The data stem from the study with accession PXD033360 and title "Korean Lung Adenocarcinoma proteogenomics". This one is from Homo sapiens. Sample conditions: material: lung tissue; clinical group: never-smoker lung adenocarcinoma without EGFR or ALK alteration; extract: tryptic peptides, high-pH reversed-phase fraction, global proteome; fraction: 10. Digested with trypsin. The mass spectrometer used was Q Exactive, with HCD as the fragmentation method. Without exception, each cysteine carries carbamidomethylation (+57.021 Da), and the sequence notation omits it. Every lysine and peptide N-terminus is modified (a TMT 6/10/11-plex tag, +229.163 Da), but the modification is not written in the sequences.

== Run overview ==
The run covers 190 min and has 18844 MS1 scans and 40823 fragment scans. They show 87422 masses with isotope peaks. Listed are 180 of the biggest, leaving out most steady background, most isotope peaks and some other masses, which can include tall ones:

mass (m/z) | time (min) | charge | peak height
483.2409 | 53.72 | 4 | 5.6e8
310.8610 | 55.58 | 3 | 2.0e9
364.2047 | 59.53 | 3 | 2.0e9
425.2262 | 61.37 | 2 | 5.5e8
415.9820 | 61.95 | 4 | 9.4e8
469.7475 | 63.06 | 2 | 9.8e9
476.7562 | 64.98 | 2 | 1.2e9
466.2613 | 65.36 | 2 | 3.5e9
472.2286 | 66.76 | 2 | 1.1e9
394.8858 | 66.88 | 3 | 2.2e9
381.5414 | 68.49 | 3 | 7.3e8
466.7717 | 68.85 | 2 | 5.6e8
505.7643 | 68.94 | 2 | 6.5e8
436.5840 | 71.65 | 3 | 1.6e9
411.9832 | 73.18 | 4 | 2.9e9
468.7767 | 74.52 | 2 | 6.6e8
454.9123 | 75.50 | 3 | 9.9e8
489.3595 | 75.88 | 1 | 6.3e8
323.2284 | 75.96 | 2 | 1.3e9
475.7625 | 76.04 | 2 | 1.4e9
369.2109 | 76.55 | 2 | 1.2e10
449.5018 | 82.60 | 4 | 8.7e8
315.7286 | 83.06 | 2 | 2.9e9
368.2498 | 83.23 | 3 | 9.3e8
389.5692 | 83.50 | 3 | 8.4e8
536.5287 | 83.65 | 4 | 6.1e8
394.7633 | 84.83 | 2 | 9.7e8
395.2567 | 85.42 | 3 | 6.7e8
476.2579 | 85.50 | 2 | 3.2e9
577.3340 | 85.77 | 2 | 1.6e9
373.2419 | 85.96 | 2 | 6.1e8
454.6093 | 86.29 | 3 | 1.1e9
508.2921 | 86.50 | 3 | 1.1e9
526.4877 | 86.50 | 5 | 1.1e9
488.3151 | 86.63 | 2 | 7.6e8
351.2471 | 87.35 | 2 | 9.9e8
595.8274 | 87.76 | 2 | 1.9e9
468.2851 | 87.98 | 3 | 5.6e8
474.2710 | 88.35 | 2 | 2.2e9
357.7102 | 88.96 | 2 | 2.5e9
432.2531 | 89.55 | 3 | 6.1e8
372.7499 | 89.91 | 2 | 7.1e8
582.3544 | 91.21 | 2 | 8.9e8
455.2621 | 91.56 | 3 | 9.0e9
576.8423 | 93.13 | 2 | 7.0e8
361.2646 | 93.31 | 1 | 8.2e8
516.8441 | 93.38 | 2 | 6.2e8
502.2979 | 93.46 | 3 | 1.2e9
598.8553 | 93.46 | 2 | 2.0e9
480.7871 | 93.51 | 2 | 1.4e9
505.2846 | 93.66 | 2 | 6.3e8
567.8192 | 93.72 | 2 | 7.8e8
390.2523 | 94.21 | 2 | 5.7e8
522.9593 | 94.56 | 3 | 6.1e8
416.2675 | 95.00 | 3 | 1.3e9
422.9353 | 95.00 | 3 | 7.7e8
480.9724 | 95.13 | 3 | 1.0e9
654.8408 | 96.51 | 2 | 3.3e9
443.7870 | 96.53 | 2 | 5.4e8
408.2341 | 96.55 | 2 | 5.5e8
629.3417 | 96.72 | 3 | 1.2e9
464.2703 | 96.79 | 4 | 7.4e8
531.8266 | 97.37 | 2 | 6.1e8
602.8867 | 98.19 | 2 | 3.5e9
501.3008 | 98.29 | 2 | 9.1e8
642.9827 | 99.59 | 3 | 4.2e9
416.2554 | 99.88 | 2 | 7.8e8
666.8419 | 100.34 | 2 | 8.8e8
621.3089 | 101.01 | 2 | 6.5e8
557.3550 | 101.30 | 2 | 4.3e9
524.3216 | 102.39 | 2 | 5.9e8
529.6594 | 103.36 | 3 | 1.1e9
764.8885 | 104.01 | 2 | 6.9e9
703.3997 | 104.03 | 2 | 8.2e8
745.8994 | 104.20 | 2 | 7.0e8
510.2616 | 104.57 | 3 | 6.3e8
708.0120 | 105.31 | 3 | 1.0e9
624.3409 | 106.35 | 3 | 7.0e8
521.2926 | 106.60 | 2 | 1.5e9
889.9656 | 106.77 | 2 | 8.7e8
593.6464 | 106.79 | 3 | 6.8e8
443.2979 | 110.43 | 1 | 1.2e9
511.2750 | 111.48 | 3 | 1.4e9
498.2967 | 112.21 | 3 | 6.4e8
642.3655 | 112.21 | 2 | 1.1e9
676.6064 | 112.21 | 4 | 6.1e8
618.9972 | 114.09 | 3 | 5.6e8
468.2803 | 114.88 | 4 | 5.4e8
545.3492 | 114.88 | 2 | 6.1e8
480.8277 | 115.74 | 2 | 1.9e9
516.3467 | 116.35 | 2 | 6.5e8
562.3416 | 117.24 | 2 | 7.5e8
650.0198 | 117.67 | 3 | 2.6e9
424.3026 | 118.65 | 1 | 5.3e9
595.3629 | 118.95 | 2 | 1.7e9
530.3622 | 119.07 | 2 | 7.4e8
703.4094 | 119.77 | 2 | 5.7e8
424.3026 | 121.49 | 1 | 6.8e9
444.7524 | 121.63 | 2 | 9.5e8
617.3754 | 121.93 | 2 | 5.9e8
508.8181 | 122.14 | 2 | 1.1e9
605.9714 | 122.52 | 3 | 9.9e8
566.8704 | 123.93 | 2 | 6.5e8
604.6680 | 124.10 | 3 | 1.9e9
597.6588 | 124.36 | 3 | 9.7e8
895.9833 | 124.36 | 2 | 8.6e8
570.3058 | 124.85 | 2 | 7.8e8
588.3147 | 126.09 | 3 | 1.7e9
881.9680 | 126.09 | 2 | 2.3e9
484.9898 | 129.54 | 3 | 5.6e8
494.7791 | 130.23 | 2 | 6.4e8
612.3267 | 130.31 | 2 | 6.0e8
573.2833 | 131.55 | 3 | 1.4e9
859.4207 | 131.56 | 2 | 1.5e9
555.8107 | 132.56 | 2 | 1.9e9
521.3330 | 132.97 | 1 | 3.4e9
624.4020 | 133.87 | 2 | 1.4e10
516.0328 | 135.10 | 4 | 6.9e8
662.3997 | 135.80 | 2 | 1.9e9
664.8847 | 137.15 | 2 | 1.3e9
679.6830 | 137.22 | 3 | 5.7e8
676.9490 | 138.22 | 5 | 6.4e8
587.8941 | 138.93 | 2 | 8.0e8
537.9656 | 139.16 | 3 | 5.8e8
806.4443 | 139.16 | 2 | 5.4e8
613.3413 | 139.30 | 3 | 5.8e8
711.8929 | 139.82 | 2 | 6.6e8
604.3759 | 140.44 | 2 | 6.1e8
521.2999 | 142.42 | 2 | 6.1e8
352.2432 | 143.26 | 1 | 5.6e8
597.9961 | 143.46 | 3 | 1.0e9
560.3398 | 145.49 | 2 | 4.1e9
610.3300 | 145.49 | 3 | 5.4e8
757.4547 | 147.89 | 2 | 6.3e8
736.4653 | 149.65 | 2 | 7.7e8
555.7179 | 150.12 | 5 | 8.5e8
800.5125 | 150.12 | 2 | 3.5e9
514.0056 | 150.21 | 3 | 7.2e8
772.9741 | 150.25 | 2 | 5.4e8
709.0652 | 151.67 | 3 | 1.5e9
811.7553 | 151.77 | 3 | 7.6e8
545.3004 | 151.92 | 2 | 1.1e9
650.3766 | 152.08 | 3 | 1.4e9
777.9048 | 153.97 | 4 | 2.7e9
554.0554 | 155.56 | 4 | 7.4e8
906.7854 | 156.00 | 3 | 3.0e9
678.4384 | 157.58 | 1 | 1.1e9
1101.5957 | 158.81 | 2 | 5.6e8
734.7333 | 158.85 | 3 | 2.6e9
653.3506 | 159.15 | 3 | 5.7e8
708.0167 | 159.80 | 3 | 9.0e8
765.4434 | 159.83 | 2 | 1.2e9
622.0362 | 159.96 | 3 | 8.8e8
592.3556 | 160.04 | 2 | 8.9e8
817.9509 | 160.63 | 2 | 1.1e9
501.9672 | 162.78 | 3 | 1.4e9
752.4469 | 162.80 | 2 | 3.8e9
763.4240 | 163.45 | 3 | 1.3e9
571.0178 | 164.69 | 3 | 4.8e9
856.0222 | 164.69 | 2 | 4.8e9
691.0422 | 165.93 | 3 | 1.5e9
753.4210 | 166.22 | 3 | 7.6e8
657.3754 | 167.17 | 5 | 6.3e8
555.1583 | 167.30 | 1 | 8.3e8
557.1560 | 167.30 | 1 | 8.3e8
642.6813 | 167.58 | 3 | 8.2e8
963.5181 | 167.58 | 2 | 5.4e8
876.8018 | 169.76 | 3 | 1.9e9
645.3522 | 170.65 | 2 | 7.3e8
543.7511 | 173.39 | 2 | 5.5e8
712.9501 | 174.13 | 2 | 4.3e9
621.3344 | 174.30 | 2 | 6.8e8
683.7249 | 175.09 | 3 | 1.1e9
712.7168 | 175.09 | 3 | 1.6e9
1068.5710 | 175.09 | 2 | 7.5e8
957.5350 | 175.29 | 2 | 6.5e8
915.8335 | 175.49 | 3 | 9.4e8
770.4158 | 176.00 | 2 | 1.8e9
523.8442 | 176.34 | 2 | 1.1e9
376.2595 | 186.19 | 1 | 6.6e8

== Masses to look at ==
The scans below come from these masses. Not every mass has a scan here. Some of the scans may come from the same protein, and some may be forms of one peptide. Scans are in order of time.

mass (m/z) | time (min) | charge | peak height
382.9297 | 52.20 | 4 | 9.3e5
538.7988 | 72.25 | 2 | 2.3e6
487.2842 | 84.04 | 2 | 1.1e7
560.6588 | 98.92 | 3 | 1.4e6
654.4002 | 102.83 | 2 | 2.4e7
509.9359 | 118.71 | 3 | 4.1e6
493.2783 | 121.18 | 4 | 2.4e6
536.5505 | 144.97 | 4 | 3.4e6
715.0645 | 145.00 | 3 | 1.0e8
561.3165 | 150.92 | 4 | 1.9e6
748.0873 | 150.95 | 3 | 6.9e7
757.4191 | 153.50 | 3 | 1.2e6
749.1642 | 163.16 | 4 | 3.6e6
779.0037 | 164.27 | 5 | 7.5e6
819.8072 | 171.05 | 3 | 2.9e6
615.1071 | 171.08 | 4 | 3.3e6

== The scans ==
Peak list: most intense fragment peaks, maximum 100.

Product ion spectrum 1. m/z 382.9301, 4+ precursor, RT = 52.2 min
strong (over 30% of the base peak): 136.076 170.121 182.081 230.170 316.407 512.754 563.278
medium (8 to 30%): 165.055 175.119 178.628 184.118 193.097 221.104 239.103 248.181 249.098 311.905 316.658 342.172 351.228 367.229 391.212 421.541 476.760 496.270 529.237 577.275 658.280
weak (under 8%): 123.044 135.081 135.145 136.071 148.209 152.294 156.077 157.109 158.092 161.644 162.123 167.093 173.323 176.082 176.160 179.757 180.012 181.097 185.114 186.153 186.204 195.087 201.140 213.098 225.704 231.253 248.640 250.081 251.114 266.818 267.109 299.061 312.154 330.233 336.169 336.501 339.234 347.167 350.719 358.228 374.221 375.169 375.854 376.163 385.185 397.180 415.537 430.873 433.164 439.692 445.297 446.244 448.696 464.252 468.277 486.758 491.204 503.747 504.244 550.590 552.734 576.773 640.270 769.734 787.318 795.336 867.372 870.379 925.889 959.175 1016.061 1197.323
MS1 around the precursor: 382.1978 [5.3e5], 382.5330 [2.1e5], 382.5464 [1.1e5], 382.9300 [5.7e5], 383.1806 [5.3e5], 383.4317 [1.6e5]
Peaks accounted for: 136.076 (imm(Y)), 512.754 (b6++), 230.170 (cleaved tag), 182.081 (y1+), 577.275 (b7++), 367.229 (b1+), 184.118 (b1++), 342.172 (b6+++), 391.212 (b4++), 496.270 (b2+), 239.103 (y2+), 529.237 (internal ERQD), 339.234 (a1+), 430.873 (b8+++), 504.244 (b6-NH3++), 503.747 (b6-H2O++), 376.163 (y3+), 385.185 (b7+++), 248.640 (b2++), 468.277 (a2+)
Best match: HEERQDEHGY
Confidence: confident
Could also be: none

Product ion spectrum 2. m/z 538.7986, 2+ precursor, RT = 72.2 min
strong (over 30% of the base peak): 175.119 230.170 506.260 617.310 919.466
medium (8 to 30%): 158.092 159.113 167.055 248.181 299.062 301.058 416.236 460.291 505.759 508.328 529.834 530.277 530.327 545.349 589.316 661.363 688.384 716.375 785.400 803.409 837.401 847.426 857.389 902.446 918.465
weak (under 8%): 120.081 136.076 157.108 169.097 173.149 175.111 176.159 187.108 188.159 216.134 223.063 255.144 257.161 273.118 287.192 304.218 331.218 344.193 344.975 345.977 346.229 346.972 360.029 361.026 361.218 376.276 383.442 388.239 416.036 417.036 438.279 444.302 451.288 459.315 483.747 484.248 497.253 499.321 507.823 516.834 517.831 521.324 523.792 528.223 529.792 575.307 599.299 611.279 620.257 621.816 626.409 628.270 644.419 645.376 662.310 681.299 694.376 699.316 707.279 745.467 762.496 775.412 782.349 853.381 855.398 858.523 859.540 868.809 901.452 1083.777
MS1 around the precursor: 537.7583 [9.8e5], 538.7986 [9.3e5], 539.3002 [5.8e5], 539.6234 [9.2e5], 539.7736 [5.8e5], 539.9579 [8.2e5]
Peaks accounted for: 175.119 (y1+), 617.310 (b4+), 230.170 (cleaved tag), 460.291 (y4+), 803.409 (b6+), 530.277 (b3+), 158.092 (y1-NH3+), 716.375 (b5+), 785.400 (b6-H2O+), 688.384 (a5+), 661.363 (y6+), 589.316 (a4+), 416.236 (b2+), 599.299 (b4-H2O+), 287.192 (b1+), 257.161 (y2-NH3+), 344.193 (y3-NH3+), 529.792 (parent-H2O++), 775.412 (a6+), 157.108 (y1-H2O+), 388.239 (a2+), 361.218 (y3+)
Best match: GENSVSVR
Confidence: confident
Could also be: none

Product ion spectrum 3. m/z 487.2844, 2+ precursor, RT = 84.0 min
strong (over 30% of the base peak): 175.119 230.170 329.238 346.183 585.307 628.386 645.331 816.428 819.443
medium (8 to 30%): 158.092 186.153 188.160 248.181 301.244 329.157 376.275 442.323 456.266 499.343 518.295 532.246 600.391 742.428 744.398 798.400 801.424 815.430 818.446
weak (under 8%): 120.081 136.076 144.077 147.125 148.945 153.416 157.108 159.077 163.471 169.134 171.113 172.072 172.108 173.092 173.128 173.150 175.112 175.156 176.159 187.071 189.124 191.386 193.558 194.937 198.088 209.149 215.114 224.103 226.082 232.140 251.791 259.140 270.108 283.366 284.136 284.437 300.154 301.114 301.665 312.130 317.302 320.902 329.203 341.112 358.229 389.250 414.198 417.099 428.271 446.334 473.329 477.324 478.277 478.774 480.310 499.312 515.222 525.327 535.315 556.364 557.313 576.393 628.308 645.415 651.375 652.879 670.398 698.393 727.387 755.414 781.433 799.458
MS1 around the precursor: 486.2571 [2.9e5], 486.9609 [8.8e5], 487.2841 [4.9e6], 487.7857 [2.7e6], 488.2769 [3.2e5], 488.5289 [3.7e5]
Peaks accounted for: 230.170 (cleaved tag), 175.119 (y1+), 645.331 (y6+), 329.238 (b1+), 628.386 (b4+), 346.183 (y3+), 158.092 (y1-NH3+), 301.244 (a1+), 442.323 (b2+), 499.343 (b3+), 532.246 (y5+), 600.391 (a4+), 742.428 (b5+), 329.157 (y3-NH3+), 799.458 (b6+), 781.433 (b6-H2O+), 215.114 (y2-NH3+), 628.308 (y6-NH3+), 232.140 (y2+), 515.222 (y5-NH3+), 478.774 (parent-NH3++), 478.277 (parent-H2O++), 414.198 (internal LGEN), 157.108 (y1-H2O+), 300.154 (internal LGE), 301.114 (internal GEN)
Best match: VLGENGR
Confidence: confident
Could also be: none

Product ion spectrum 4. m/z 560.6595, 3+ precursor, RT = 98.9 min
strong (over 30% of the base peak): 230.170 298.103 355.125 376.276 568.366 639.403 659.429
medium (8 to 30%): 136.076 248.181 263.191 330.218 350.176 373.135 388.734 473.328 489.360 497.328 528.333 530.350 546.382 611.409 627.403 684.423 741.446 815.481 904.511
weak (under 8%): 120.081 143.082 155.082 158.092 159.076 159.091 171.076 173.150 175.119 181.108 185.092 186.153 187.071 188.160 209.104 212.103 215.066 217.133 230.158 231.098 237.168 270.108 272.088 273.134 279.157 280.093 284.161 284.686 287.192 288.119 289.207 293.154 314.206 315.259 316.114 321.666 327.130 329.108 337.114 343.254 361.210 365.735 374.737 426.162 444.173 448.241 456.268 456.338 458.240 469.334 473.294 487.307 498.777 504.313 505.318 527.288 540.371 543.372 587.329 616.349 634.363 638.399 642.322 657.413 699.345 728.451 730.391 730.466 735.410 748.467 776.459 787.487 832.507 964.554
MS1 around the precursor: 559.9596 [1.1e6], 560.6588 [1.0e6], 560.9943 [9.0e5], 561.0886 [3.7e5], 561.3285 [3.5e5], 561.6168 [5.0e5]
Peaks accounted for: 639.403 (b5+), 230.170 (cleaved tag), 568.366 (b4+), 376.276 (y1+), 741.446 (y6+), 473.328 (y2+), 627.403 (y4+), 388.734 (b6++), 530.350 (y3+), 497.328 (b3+), 684.423 (y5+), 904.511 (y7+), 611.409 (a5+), 136.076 (imm(Y)), 540.371 (a4+), 469.334 (a3+), 776.459 (b6+), 314.206 (y4++), 498.777 (b8++), 287.192 (b1+), 748.467 (a6+), 527.288 (b9++), 237.168 (y2++), 212.103 (internal GGP)
Best match: GPIAAHYGGPGPK
Confidence: confident
Could also be: none
Probable second peptide in the scan: MSHGGPFTEEK (3+), giving 448.241 (b2+), 505.318 (y2+), 634.363 (y3+), 642.322 (b4+), 699.345 (b5+), 735.410 (y4+)

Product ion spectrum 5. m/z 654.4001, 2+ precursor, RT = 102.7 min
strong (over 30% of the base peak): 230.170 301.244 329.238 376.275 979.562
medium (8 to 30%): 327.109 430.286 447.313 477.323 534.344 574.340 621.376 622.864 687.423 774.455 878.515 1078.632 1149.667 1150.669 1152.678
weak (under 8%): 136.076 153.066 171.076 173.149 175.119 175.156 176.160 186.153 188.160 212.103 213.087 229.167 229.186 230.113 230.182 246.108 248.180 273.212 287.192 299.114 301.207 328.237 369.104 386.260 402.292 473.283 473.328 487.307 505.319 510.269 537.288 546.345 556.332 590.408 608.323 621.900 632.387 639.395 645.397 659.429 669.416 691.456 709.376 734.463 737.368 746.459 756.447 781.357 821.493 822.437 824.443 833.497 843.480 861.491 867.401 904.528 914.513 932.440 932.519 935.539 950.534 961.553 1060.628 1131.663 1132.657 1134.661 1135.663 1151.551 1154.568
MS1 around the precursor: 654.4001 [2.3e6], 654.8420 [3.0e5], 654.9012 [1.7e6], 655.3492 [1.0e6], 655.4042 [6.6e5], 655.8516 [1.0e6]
Peaks accounted for: 230.170 (cleaved tag), 376.275 (y1+), 329.238 (b1+), 979.562 (y8+), 301.244 (a1+), 621.376 (y4+), 574.340 (b4+), 878.515 (y7+), 534.344 (y3+), 687.423 (b5+), 430.286 (b2+), 447.313 (y2+), 774.455 (b6+), 487.307 (b3+), 734.463 (y5+), 861.491 (b7+), 546.345 (a4+), 645.397 (parent-H2O++), 821.493 (y6+), 659.429 (a5+), 932.519 (b8+), 843.480 (b7-H2O+), 914.513 (b8-H2O+), 669.416 (b5-H2O+), 756.447 (b6-H2O+), 746.459 (a6+), 246.108 (internal TGS), 402.292 (a2+), 961.553 (y8-H2O+), 556.332 (b4-H2O+), 833.497 (a7+), 904.528 (a8+)
Best match: VTGSLSSAK
Confidence: confident
Could also be: none

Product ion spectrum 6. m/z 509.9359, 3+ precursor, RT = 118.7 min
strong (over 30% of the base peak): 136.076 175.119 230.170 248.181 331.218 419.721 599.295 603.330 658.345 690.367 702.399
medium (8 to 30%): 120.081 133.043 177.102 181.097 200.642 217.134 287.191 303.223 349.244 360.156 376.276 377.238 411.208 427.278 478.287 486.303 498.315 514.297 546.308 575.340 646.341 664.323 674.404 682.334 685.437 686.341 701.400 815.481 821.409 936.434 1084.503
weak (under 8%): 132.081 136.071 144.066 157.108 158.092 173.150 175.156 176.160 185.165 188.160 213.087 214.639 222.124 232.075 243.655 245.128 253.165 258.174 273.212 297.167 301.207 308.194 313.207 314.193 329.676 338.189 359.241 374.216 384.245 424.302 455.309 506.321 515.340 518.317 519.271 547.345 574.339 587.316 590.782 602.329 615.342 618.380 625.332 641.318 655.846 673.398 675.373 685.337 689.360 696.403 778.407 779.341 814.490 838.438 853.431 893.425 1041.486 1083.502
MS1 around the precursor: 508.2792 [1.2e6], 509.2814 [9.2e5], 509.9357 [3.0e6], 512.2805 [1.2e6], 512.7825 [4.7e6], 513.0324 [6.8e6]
Peaks accounted for: 419.721 (y6++), 331.218 (b1+), 136.076 (imm(Y)), 175.119 (y1+), 230.170 (cleaved tag), 690.367 (b4+), 599.295 (y9++), 658.345 (y5-NH3+), 498.315 (y4-NH3+), 303.223 (a1+), 360.156 (internal PFD), 575.340 (b3+), 120.081 (imm(F)), 821.409 (y6-NH3+), 217.134 (internal PF-CO), 133.043 (imm(C(cam))), 936.434 (y7-NH3+), 427.278 (y3-NH3+), 1084.503 (b7+), 411.208 (y6-NH3++), 675.373 (y5+), 314.193 (y2-NH3+), 258.174 (y4++), 853.431 (b5+), 158.092 (y1-NH3+), 590.782 (y9-NH3++), 547.345 (a3+), 338.189 (y5++), 1083.502 (y8-NH3+), 515.340 (y4+), 329.676 (y5-NH3++), 245.128 (internal PF), 313.207 (y2-H2O+), 232.075 (internal CA), 838.438 (y6+), 157.108 (y1-H2O+)
Best match: TPFDYCALRR
Confidence: confident
Could also be: none

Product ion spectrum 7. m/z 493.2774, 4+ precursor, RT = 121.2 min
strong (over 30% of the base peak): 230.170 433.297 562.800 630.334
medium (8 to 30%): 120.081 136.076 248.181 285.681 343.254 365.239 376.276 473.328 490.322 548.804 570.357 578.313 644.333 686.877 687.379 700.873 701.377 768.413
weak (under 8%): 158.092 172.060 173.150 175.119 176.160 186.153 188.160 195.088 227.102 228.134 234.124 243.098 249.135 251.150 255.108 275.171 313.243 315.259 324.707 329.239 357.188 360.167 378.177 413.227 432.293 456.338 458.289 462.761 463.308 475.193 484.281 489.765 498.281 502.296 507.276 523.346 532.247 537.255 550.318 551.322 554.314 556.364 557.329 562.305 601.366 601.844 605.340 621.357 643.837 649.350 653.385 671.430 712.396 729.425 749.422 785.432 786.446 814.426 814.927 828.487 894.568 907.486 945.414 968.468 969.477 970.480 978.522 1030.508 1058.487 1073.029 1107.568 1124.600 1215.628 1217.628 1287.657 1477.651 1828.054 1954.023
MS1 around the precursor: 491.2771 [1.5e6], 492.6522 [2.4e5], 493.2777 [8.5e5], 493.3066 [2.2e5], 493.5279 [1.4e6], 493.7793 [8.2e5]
Peaks accounted for: 433.297 (y2+), 562.800 (b7++), 230.170 (cleaved tag), 136.076 (imm(Y)), 644.333 (b8++), 285.681 (y3++), 376.276 (y1+), 570.357 (y3+), 343.254 (b1+), 701.377 (b9++ M+1), 700.873 (b9++), 490.322 (b2+), 768.413 (b4+), 120.081 (imm(F)), 462.761 (b5++), 315.259 (a1+), 1287.657 (b8+), 653.385 (b3+), 498.281 (b6++), 907.486 (b5-NH3+), 1124.600 (b7+), 195.088 (internal HG), 357.188 (internal RAE), 978.522 (b6-NH3+), 601.844 (y8++), 1107.568 (b7-NH3+), 814.927 (y11++ M+1), 489.765 (b6-NH3++), 251.150 (internal LH), 814.426 (y11++)
Best match: IFYDRAEYLHGK
Confidence: confident
Could also be: none

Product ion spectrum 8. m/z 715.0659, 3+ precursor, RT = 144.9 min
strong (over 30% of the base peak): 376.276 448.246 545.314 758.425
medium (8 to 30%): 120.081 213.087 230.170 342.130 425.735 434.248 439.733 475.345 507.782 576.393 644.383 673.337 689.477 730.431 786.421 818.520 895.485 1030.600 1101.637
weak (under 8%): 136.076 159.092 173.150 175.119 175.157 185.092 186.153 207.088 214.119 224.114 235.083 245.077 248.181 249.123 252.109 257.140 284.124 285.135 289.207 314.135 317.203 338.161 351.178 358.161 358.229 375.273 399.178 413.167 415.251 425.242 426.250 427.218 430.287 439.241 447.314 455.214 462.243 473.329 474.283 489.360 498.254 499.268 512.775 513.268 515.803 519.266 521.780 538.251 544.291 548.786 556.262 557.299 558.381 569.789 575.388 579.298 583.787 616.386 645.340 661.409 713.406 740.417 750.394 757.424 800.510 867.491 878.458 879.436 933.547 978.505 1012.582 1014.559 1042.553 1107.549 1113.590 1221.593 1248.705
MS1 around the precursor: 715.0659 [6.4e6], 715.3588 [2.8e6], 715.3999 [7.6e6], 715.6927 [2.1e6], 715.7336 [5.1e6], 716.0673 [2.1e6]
Peaks accounted for: 758.425 (b5+), 448.246 (b6++), 545.314 (b3+), 376.276 (y1+), 1030.600 (y7+), 576.393 (y3+), 644.383 (b4+), 230.170 (cleaved tag), 475.345 (y2+), 342.130 (internal PDE), 120.081 (imm(F)), 689.477 (y4+), 818.520 (y5+), 895.485 (b6+), 1101.637 (y8+), 213.087 (internal PD), 730.431 (a5+), 439.733 (b6-NH3++), 521.780 (b7++), 557.299 (b8++), 933.547 (y6+), 867.491 (a6+), 878.458 (b6-NH3+), 455.214 (internal PDEL), 252.109 (internal NH), 317.203 (b1+), 513.268 (b7-NH3++), 430.287 (b2+), 285.135 (internal HF), 1042.553 (b7+), 224.114 (internal NH-CO), 439.241 (b6-H2O++), 257.140 (internal HF-CO), 800.510 (y5-H2O+), 1113.590 (b8+), 185.092 (internal PD-CO), 1248.705 (y9+), 413.167 (internal APDE), 740.417 (b5-H2O+), 1012.582 (y7-H2O+), 245.077 (internal DE), 351.178 (internal VNH), 1014.559 (a7+), 616.386 (a4+), 512.775 (b7-H2O++), 548.786 (b8-NH3++), 284.124 (internal APD), 358.161 (internal DEL), 558.381 (y3-H2O+), 214.119 (internal VN), 556.262 (internal PDELT), 289.207 (a1+), 515.803 (y7++), 399.178 (internal NHF)
Best match: SLDVNHFAPDELTVK
Confidence: confident
Could also be: none

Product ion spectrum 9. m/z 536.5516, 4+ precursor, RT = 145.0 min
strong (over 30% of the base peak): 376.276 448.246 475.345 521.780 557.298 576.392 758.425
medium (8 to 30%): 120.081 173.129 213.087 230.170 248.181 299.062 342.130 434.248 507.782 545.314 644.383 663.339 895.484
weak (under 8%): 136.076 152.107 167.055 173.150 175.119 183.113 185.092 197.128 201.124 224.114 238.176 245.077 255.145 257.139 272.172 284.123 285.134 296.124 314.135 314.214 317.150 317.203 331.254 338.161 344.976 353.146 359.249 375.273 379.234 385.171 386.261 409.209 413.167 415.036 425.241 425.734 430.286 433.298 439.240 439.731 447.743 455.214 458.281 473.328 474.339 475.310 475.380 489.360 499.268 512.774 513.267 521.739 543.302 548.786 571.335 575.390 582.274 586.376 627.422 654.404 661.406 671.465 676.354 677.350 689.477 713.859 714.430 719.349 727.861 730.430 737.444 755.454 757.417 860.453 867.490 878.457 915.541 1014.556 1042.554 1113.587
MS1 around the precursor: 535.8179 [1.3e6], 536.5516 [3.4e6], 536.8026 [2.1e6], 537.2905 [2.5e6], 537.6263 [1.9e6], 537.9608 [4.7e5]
Same neutral mass as scan 8, at another charge and at about the same time. The peaks in common include scan 8's b7+, b7++, b8+, b8++, y1+, y2+, y3+ and y4+.
Peaks accounted for: 376.276 (y1+), 758.425 (b5+), 448.246 (b6++), 475.345 (y2+), 557.298 (b8++), 576.392 (y3+), 521.780 (b7++), 545.314 (b3+), 230.170 (cleaved tag), 213.087 (internal PD), 895.484 (b6+), 342.130 (internal PDE), 173.129 (internal TV-CO), 644.383 (b4+), 120.081 (imm(F)), 663.339 (b10++), 1042.554 (b7+), 1113.587 (b8+), 548.786 (b8-NH3++), 513.267 (b7-NH3++), 867.490 (a6+), 727.861 (b11++), 430.286 (b2+), 439.731 (b6-NH3++), 185.092 (internal PD-CO), 730.430 (a5+), 413.167 (internal APDE), 439.240 (b6-H2O++), 455.214 (internal PDEL), 284.123 (internal APD), 878.457 (b6-NH3+), 285.134 (internal HF), 238.176 (y2++), 317.203 (b1+), 183.113 (internal TV-H2O), 512.774 (b7-H2O++), 245.077 (internal DE), 689.477 (y4+), 359.249 (y1-NH3+), 915.541 (y6-H2O+), 671.465 (y4-H2O+), 719.349 (b11-NH3++), 201.124 (internal TV), 257.139 (internal HF-CO), 1014.556 (a7+)
Best match: SLDVNHFAPDELTVK
Confidence: confident
Could also be: none

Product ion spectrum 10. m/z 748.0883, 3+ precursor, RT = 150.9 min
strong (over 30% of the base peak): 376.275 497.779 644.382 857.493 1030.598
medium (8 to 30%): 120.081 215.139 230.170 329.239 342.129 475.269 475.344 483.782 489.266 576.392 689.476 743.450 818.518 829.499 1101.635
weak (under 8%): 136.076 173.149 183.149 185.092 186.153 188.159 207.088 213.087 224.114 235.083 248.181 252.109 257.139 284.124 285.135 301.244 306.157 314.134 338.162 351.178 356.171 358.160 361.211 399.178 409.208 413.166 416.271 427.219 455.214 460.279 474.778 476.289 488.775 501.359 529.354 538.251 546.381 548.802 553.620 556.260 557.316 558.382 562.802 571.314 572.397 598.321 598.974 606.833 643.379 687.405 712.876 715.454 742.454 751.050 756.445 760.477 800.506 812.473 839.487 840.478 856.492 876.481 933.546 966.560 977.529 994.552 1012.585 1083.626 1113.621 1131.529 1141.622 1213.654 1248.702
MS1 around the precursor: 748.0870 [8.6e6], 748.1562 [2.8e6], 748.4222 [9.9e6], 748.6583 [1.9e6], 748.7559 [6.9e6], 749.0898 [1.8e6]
Relative to scan 9, the neutral mass is about 99.07 Da heavier. Recurring here: that scan's y1+, y2+, y3+ and y4+. Moved by the same mass: that scan's b1+ to 416.271 (b2+ here), b2+ to 529.354 (b3+ here), b3+ to 644.382 (b4+ here), b4+ to 743.450 (b5+ here), b5+ to 857.493 (b6+ here).
Peaks accounted for: 857.493 (b6+), 644.382 (b4+), 376.275 (y1+), 1030.598 (y7+), 497.779 (b7++), 743.450 (b5+), 230.170 (cleaved tag), 576.392 (y3+), 475.344 (y2+), 1101.635 (y8+), 818.518 (y5+), 342.129 (internal PDE), 689.476 (y4+), 215.139 (internal LT), 489.266 (b7-NH3++), 829.499 (a6+), 329.239 (b1+), 120.081 (imm(F)), 571.314 (b8++), 994.552 (b7+), 213.087 (internal PD), 416.271 (b2+), 529.354 (b3+), 933.546 (y6+), 606.833 (b9++), 285.135 (internal HF), 224.114 (internal NH-CO), 455.214 (internal PDEL), 1248.702 (y9+), 301.244 (a1+), 966.560 (a7+), 562.802 (b8-NH3++), 800.506 (y5-H2O+), 977.529 (b7-NH3+), 257.139 (internal HF-CO), 252.109 (internal NH), 351.178 (internal VNH), 488.775 (b7-H2O++), 1012.585 (y7-H2O+), 501.359 (a3+), 413.166 (internal APDE), 839.487 (b6-H2O+), 715.454 (a5+), 598.321 (b9-NH3++), 1141.622 (b8+), 284.124 (internal APD), 185.092 (internal PD-CO), 558.382 (y3-H2O+), 556.260 (internal PDELT), 399.178 (internal NHF), 356.171 (internal HFA), 1113.621 (a8+), 712.876 (b11++), 358.160 (internal DEL), 1083.626 (y8-H2O+)
Best match: VSLDVNHFAPDELTVK
Confidence: confident
Could also be: none

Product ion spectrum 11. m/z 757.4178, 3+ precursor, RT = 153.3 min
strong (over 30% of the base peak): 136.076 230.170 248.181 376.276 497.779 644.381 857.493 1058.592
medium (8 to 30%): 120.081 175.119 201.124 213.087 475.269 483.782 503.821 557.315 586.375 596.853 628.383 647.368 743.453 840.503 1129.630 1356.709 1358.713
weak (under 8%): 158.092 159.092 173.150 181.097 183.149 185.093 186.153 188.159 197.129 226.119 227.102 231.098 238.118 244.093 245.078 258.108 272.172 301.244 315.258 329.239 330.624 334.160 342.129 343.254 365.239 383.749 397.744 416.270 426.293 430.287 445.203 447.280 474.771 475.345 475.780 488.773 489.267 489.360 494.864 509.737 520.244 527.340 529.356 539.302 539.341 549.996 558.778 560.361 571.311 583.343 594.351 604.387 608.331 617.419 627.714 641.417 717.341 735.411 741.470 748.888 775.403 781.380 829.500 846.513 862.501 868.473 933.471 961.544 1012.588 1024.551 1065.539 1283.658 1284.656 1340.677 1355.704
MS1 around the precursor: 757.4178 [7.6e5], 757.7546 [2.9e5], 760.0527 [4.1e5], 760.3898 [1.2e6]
Compared with scan 10, the neutral mass is about 27.99 Da heavier. The peaks in common include scan 10's b3+, b4+, b5+, b6+, b7++, b8++, y1+ and y2+. Moved by the same mass: that scan's y3+ to 604.387, y5+ to 846.513, y6+ to 961.544, y7+ to 1058.592, y8+ to 1129.630.
Peaks accounted for: 230.170 (cleaved tag), 376.276 (y1+), 857.493 (b6+), 644.381 (b4+), 1058.592 (y7+), 497.779 (b7++), 120.081 (imm(F)), 743.453 (b5+), 586.375 (y3-H2O+), 1129.630 (y8+), 213.087 (internal PD), 201.124 (internal SL), 329.239 (b1+), 475.345 (y2+), 489.267 (b7-NH3++), 846.513 (y5+), 301.244 (a1+), 829.500 (a6+), 342.129 (internal PDE), 571.311 (b8++), 416.270 (b2+), 488.773 (b7-H2O++), 961.544 (y6+), 529.356 (b3+), 604.387 (y3+), 185.093 (internal PD-CO), 245.078 (internal DE)
Best match: VSLDVNHFAPDELT(+27.99)VK
Confidence: probable
Could also be: none

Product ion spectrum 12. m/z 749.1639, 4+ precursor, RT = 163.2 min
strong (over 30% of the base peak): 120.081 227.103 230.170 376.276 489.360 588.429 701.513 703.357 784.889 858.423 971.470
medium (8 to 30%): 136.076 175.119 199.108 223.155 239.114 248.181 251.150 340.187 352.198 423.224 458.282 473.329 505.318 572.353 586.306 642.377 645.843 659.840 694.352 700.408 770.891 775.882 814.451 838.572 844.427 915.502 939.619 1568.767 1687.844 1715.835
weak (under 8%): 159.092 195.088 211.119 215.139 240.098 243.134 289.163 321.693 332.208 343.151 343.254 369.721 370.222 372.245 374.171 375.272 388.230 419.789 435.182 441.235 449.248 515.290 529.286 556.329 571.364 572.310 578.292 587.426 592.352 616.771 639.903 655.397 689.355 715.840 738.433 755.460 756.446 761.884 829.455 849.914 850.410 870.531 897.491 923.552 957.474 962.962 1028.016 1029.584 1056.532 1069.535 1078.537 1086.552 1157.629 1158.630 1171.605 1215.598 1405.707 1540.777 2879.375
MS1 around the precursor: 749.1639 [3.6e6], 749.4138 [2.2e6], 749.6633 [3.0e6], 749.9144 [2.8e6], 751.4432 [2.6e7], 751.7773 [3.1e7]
Peaks accounted for: 588.429 (y3+), 376.276 (y1+), 489.360 (y2+), 784.889 (b10++), 701.513 (y4+), 858.423 (b11++), 703.357 (b9++), 120.081 (imm(F)), 230.170 (cleaved tag), 227.103 (internal PE), 971.470 (b13++), 694.352 (b9-H2O++), 136.076 (imm(Y)), 586.306 (b7++), 775.882 (b10-H2O++), 659.840 (b8++), 223.155 (internal HI-CO), 1687.844 (a11+), 1715.835 (b11+), 239.114 (internal TH), 838.572 (y5+), 199.108 (internal PE-CO), 340.187 (internal PEI), 251.150 (internal HI), 1568.767 (b10+), 352.198 (internal ITH), 939.619 (y6+), 578.292 (internal PEITH), 1078.537 (b15++), 1171.605 (b7+), 374.171 (internal FPE), 159.092 (imm(W)), 1028.016 (b14++), 211.119 (internal TH-CO), 529.286 (b6++), 1069.535 (b15-H2O++), 1540.777 (a10+), 343.254 (b1+), 370.222 (b4-H2O++), 1405.707 (b9+), 441.235 (internal PEIT), 419.789 (y5++), 850.410 (b11-NH3++ M+1), 639.903 (y9++), 215.139 (internal IT), 962.962 (b13-NH3++), 243.134 (internal EI), 849.914 (b11-NH3++)
Best match: IREEWNNFSYFPEITHIVIK
Confidence: confident
Could also be: none

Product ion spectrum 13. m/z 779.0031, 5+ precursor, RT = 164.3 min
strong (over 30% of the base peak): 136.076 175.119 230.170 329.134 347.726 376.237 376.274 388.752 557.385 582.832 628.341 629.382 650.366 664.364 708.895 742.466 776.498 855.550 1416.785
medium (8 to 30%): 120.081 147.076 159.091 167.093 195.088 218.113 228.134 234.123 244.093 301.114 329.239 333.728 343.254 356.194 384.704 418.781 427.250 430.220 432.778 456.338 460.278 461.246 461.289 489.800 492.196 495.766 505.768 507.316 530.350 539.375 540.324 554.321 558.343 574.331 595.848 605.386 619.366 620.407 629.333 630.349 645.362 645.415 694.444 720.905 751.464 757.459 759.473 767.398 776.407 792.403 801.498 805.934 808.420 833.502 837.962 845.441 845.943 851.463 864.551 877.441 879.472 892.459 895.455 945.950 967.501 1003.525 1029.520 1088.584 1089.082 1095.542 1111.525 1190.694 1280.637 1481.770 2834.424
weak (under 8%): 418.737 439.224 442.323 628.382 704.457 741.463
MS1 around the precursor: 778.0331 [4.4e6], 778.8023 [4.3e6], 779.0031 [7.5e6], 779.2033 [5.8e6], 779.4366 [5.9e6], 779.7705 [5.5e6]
Peaks accounted for: 708.895 (y9++), 376.237 (b5++), 582.832 (b10++), 388.752 (y4++), 230.170 (cleaved tag), 557.385 (b3+), 664.364 (b11++), 347.726 (b4++), 1416.785 (y9+), 376.274 (y1+), 136.076 (imm(Y)), 776.498 (y4+), 554.321 (b9++), 120.081 (imm(F)), 461.289 (b7++), 456.338 (b2+), 805.934 (y11++), 343.254 (b1+), 595.848 (y7++), 879.472 (y12++), 1029.520 (y15++), 720.905 (b12++), 694.444 (b4+), 489.800 (b8++), 539.375 (b3-H2O+), 432.778 (b6++), 301.114 (internal GNE), 751.464 (b5+), 228.134 (internal LN), 244.093 (internal NE), 759.473 (y4-NH3+), 159.091 (imm(W)), 864.551 (b6+), 195.088 (internal HG), 167.093 (internal HG-CO), 851.463 (b14++), 1190.694 (y7+)
Best match: LITHGLGGEGYLNFMGNEFGHPEWLDFPRK via the M+1 peak
Confidence: probable
Could also be: none

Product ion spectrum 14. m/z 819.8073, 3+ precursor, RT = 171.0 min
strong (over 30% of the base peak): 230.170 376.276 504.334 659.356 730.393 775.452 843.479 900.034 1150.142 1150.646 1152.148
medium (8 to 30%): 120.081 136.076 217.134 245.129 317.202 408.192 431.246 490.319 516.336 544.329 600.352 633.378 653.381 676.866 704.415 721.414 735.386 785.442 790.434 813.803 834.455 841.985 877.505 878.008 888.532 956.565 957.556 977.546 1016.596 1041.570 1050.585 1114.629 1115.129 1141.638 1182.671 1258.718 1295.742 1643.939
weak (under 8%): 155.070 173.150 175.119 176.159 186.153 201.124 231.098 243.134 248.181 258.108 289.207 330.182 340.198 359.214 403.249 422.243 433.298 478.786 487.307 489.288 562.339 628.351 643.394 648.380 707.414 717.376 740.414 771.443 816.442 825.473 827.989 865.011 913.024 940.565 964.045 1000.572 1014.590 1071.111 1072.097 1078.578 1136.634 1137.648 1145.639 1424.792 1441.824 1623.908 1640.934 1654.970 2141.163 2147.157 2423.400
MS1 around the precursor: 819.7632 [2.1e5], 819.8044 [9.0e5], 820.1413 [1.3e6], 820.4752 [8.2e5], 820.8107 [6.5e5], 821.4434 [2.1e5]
Peaks accounted for: 230.170 (cleaved tag), 659.356 (b4+), 900.034 (y14++), 843.479 (b6+), 775.452 (y5+), 376.276 (y1+), 504.334 (y2+), 730.393 (b5+), 704.415 (y4+), 431.246 (b2+), 1016.596 (y7+), 977.546 (b16++), 813.803 (parent-H2O+++), 317.202 (b1+), 633.378 (y3+), 956.565 (b7+), 516.336 (a3+), 878.008 (b14++ M+1), 785.442 (b12++), 877.505 (b14++), 721.414 (b11++), 1258.718 (y9+), 600.352 (b9++), 544.329 (b3+), 957.556 (y15++), 1182.671 (b9-NH3+), 841.985 (b13++), 1295.742 (b10-NH3+), 1041.570 (b17++), 888.532 (y6+), 258.108 (internal EQ), 913.024 (b15++), 487.307 (y2-NH3+), 825.473 (b6-H2O+), 1145.639 (y8+), 1071.111 (y17++), 403.249 (a2+), 289.207 (a1+), 1441.824 (b11+), 1424.792 (b11-NH3+), 201.124 (internal LS), 243.134 (internal LE), 648.380 (b10-NH3++)
Best match: SNIDALLSRLEQIAAEQK
Confidence: confident
Could also be: none

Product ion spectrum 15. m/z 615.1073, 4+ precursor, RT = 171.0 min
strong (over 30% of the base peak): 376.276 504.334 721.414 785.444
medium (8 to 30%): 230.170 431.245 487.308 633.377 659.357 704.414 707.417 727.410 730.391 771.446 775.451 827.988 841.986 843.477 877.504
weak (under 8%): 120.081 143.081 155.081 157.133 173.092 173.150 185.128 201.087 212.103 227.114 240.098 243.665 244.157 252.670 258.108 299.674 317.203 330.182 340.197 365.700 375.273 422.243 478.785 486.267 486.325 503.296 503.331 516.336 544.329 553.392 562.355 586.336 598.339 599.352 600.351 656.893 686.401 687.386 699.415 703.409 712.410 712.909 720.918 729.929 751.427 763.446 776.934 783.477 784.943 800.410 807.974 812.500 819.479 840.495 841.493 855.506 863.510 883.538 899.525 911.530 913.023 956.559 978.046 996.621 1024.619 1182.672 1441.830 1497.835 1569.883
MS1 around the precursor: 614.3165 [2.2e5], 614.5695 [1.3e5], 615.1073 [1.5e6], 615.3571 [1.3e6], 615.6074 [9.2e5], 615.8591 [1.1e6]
Same neutral mass as scan 14, in a different charge state and at about the same time. Shared peaks include that scan's b13++, b14++, b15++, y1+, y2+, y3+, y4+ and y5+.
Peaks accounted for: 785.444 (b12++), 376.276 (y1+), 721.414 (b11++), 504.334 (y2+), 704.414 (y4+), 659.357 (b4+), 633.377 (y3+), 730.391 (b5+), 841.986 (b13++), 487.308 (y2-NH3+), 230.170 (cleaved tag), 877.504 (b14++), 843.477 (b6+), 431.245 (b2+), 775.451 (y5+), 600.351 (b9++), 544.329 (b3+), 913.023 (b15++), 173.092 (internal AE-CO), 201.087 (internal AE), 244.157 (y2-NH3++), 776.934 (b12-NH3++), 240.098 (internal EQ-H2O), 486.325 (y2-H2O+), 656.893 (b10++), 807.974 (y12++), 516.336 (a3+), 687.386 (y4-NH3+), 956.559 (b7+), 143.081 (internal AA), 317.203 (b1+), 751.427 (y11++), 1569.883 (b12+), 712.909 (b11-H2O++ M+1), 1182.672 (b9-NH3+), 686.401 (y4-H2O+), 252.670 (y2++), 855.506 (y13-H2O++), 486.267 (internal SRLE), 712.410 (b11-H2O++), 157.133 (internal AL-CO), 185.128 (internal AL), 258.108 (internal EQ), 1441.830 (b11+)
Best match: SNIDALLSRLEQIAAEQK
Confidence: confident
Could also be: none

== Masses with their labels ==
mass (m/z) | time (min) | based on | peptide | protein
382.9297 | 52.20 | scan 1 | HEERQDEHGY | HSPB1
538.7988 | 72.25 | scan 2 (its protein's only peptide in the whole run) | GENSVSVR | MARCO (rests on one peptide)
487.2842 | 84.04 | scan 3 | VLGENGR | RALY
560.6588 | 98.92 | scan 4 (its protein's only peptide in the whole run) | GPIAAHYGGPGPK | CIMAP1B (rests on one peptide)
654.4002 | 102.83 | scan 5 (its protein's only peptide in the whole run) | VTGSLSSAK | FEN1 (rests on one peptide)
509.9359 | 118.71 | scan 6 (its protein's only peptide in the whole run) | TPFDYCALRR | MST1 (or a close relative) (rests on one peptide)
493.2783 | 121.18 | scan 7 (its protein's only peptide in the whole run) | IFYDRAEYLHGK | MOV10 (rests on one peptide)
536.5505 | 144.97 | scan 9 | SLDVNHFAPDELTVK | HSPB1
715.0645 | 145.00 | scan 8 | SLDVNHFAPDELTVK | HSPB1
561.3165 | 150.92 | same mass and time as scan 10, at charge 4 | VSLDVNHFAPDELTVK | HSPB1
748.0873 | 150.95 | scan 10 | VSLDVNHFAPDELTVK | HSPB1
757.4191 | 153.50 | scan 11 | VSLDVNHFAPDELT(+27.99)VK | HSPB1
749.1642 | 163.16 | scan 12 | IREEWNNFSYFPEITHIVIK | JAK1
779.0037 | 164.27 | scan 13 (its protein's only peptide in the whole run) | LITHGLGGEGYLNFMGNEFGHPEWLDFPRK via the M+1 peak | GBE1 (rests on one peptide)
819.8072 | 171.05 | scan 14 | SNIDALLSRLEQIAAEQK | RALY
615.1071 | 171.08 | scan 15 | SNIDALLSRLEQIAAEQK | RALY

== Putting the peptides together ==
- Scans 1, 8, 9, 10 and 11: 3 peptides of Heat shock protein beta-1 (HSPB1, P04792). These scans cover residues 97-112 and 124-133 of its 205 residues.
- Scans 3, 14 and 15: 2 peptides of RNA-binding protein Raly (RALY, Q9UKM9). These scans cover residues 72-78 and 199-216 of its 306 residues.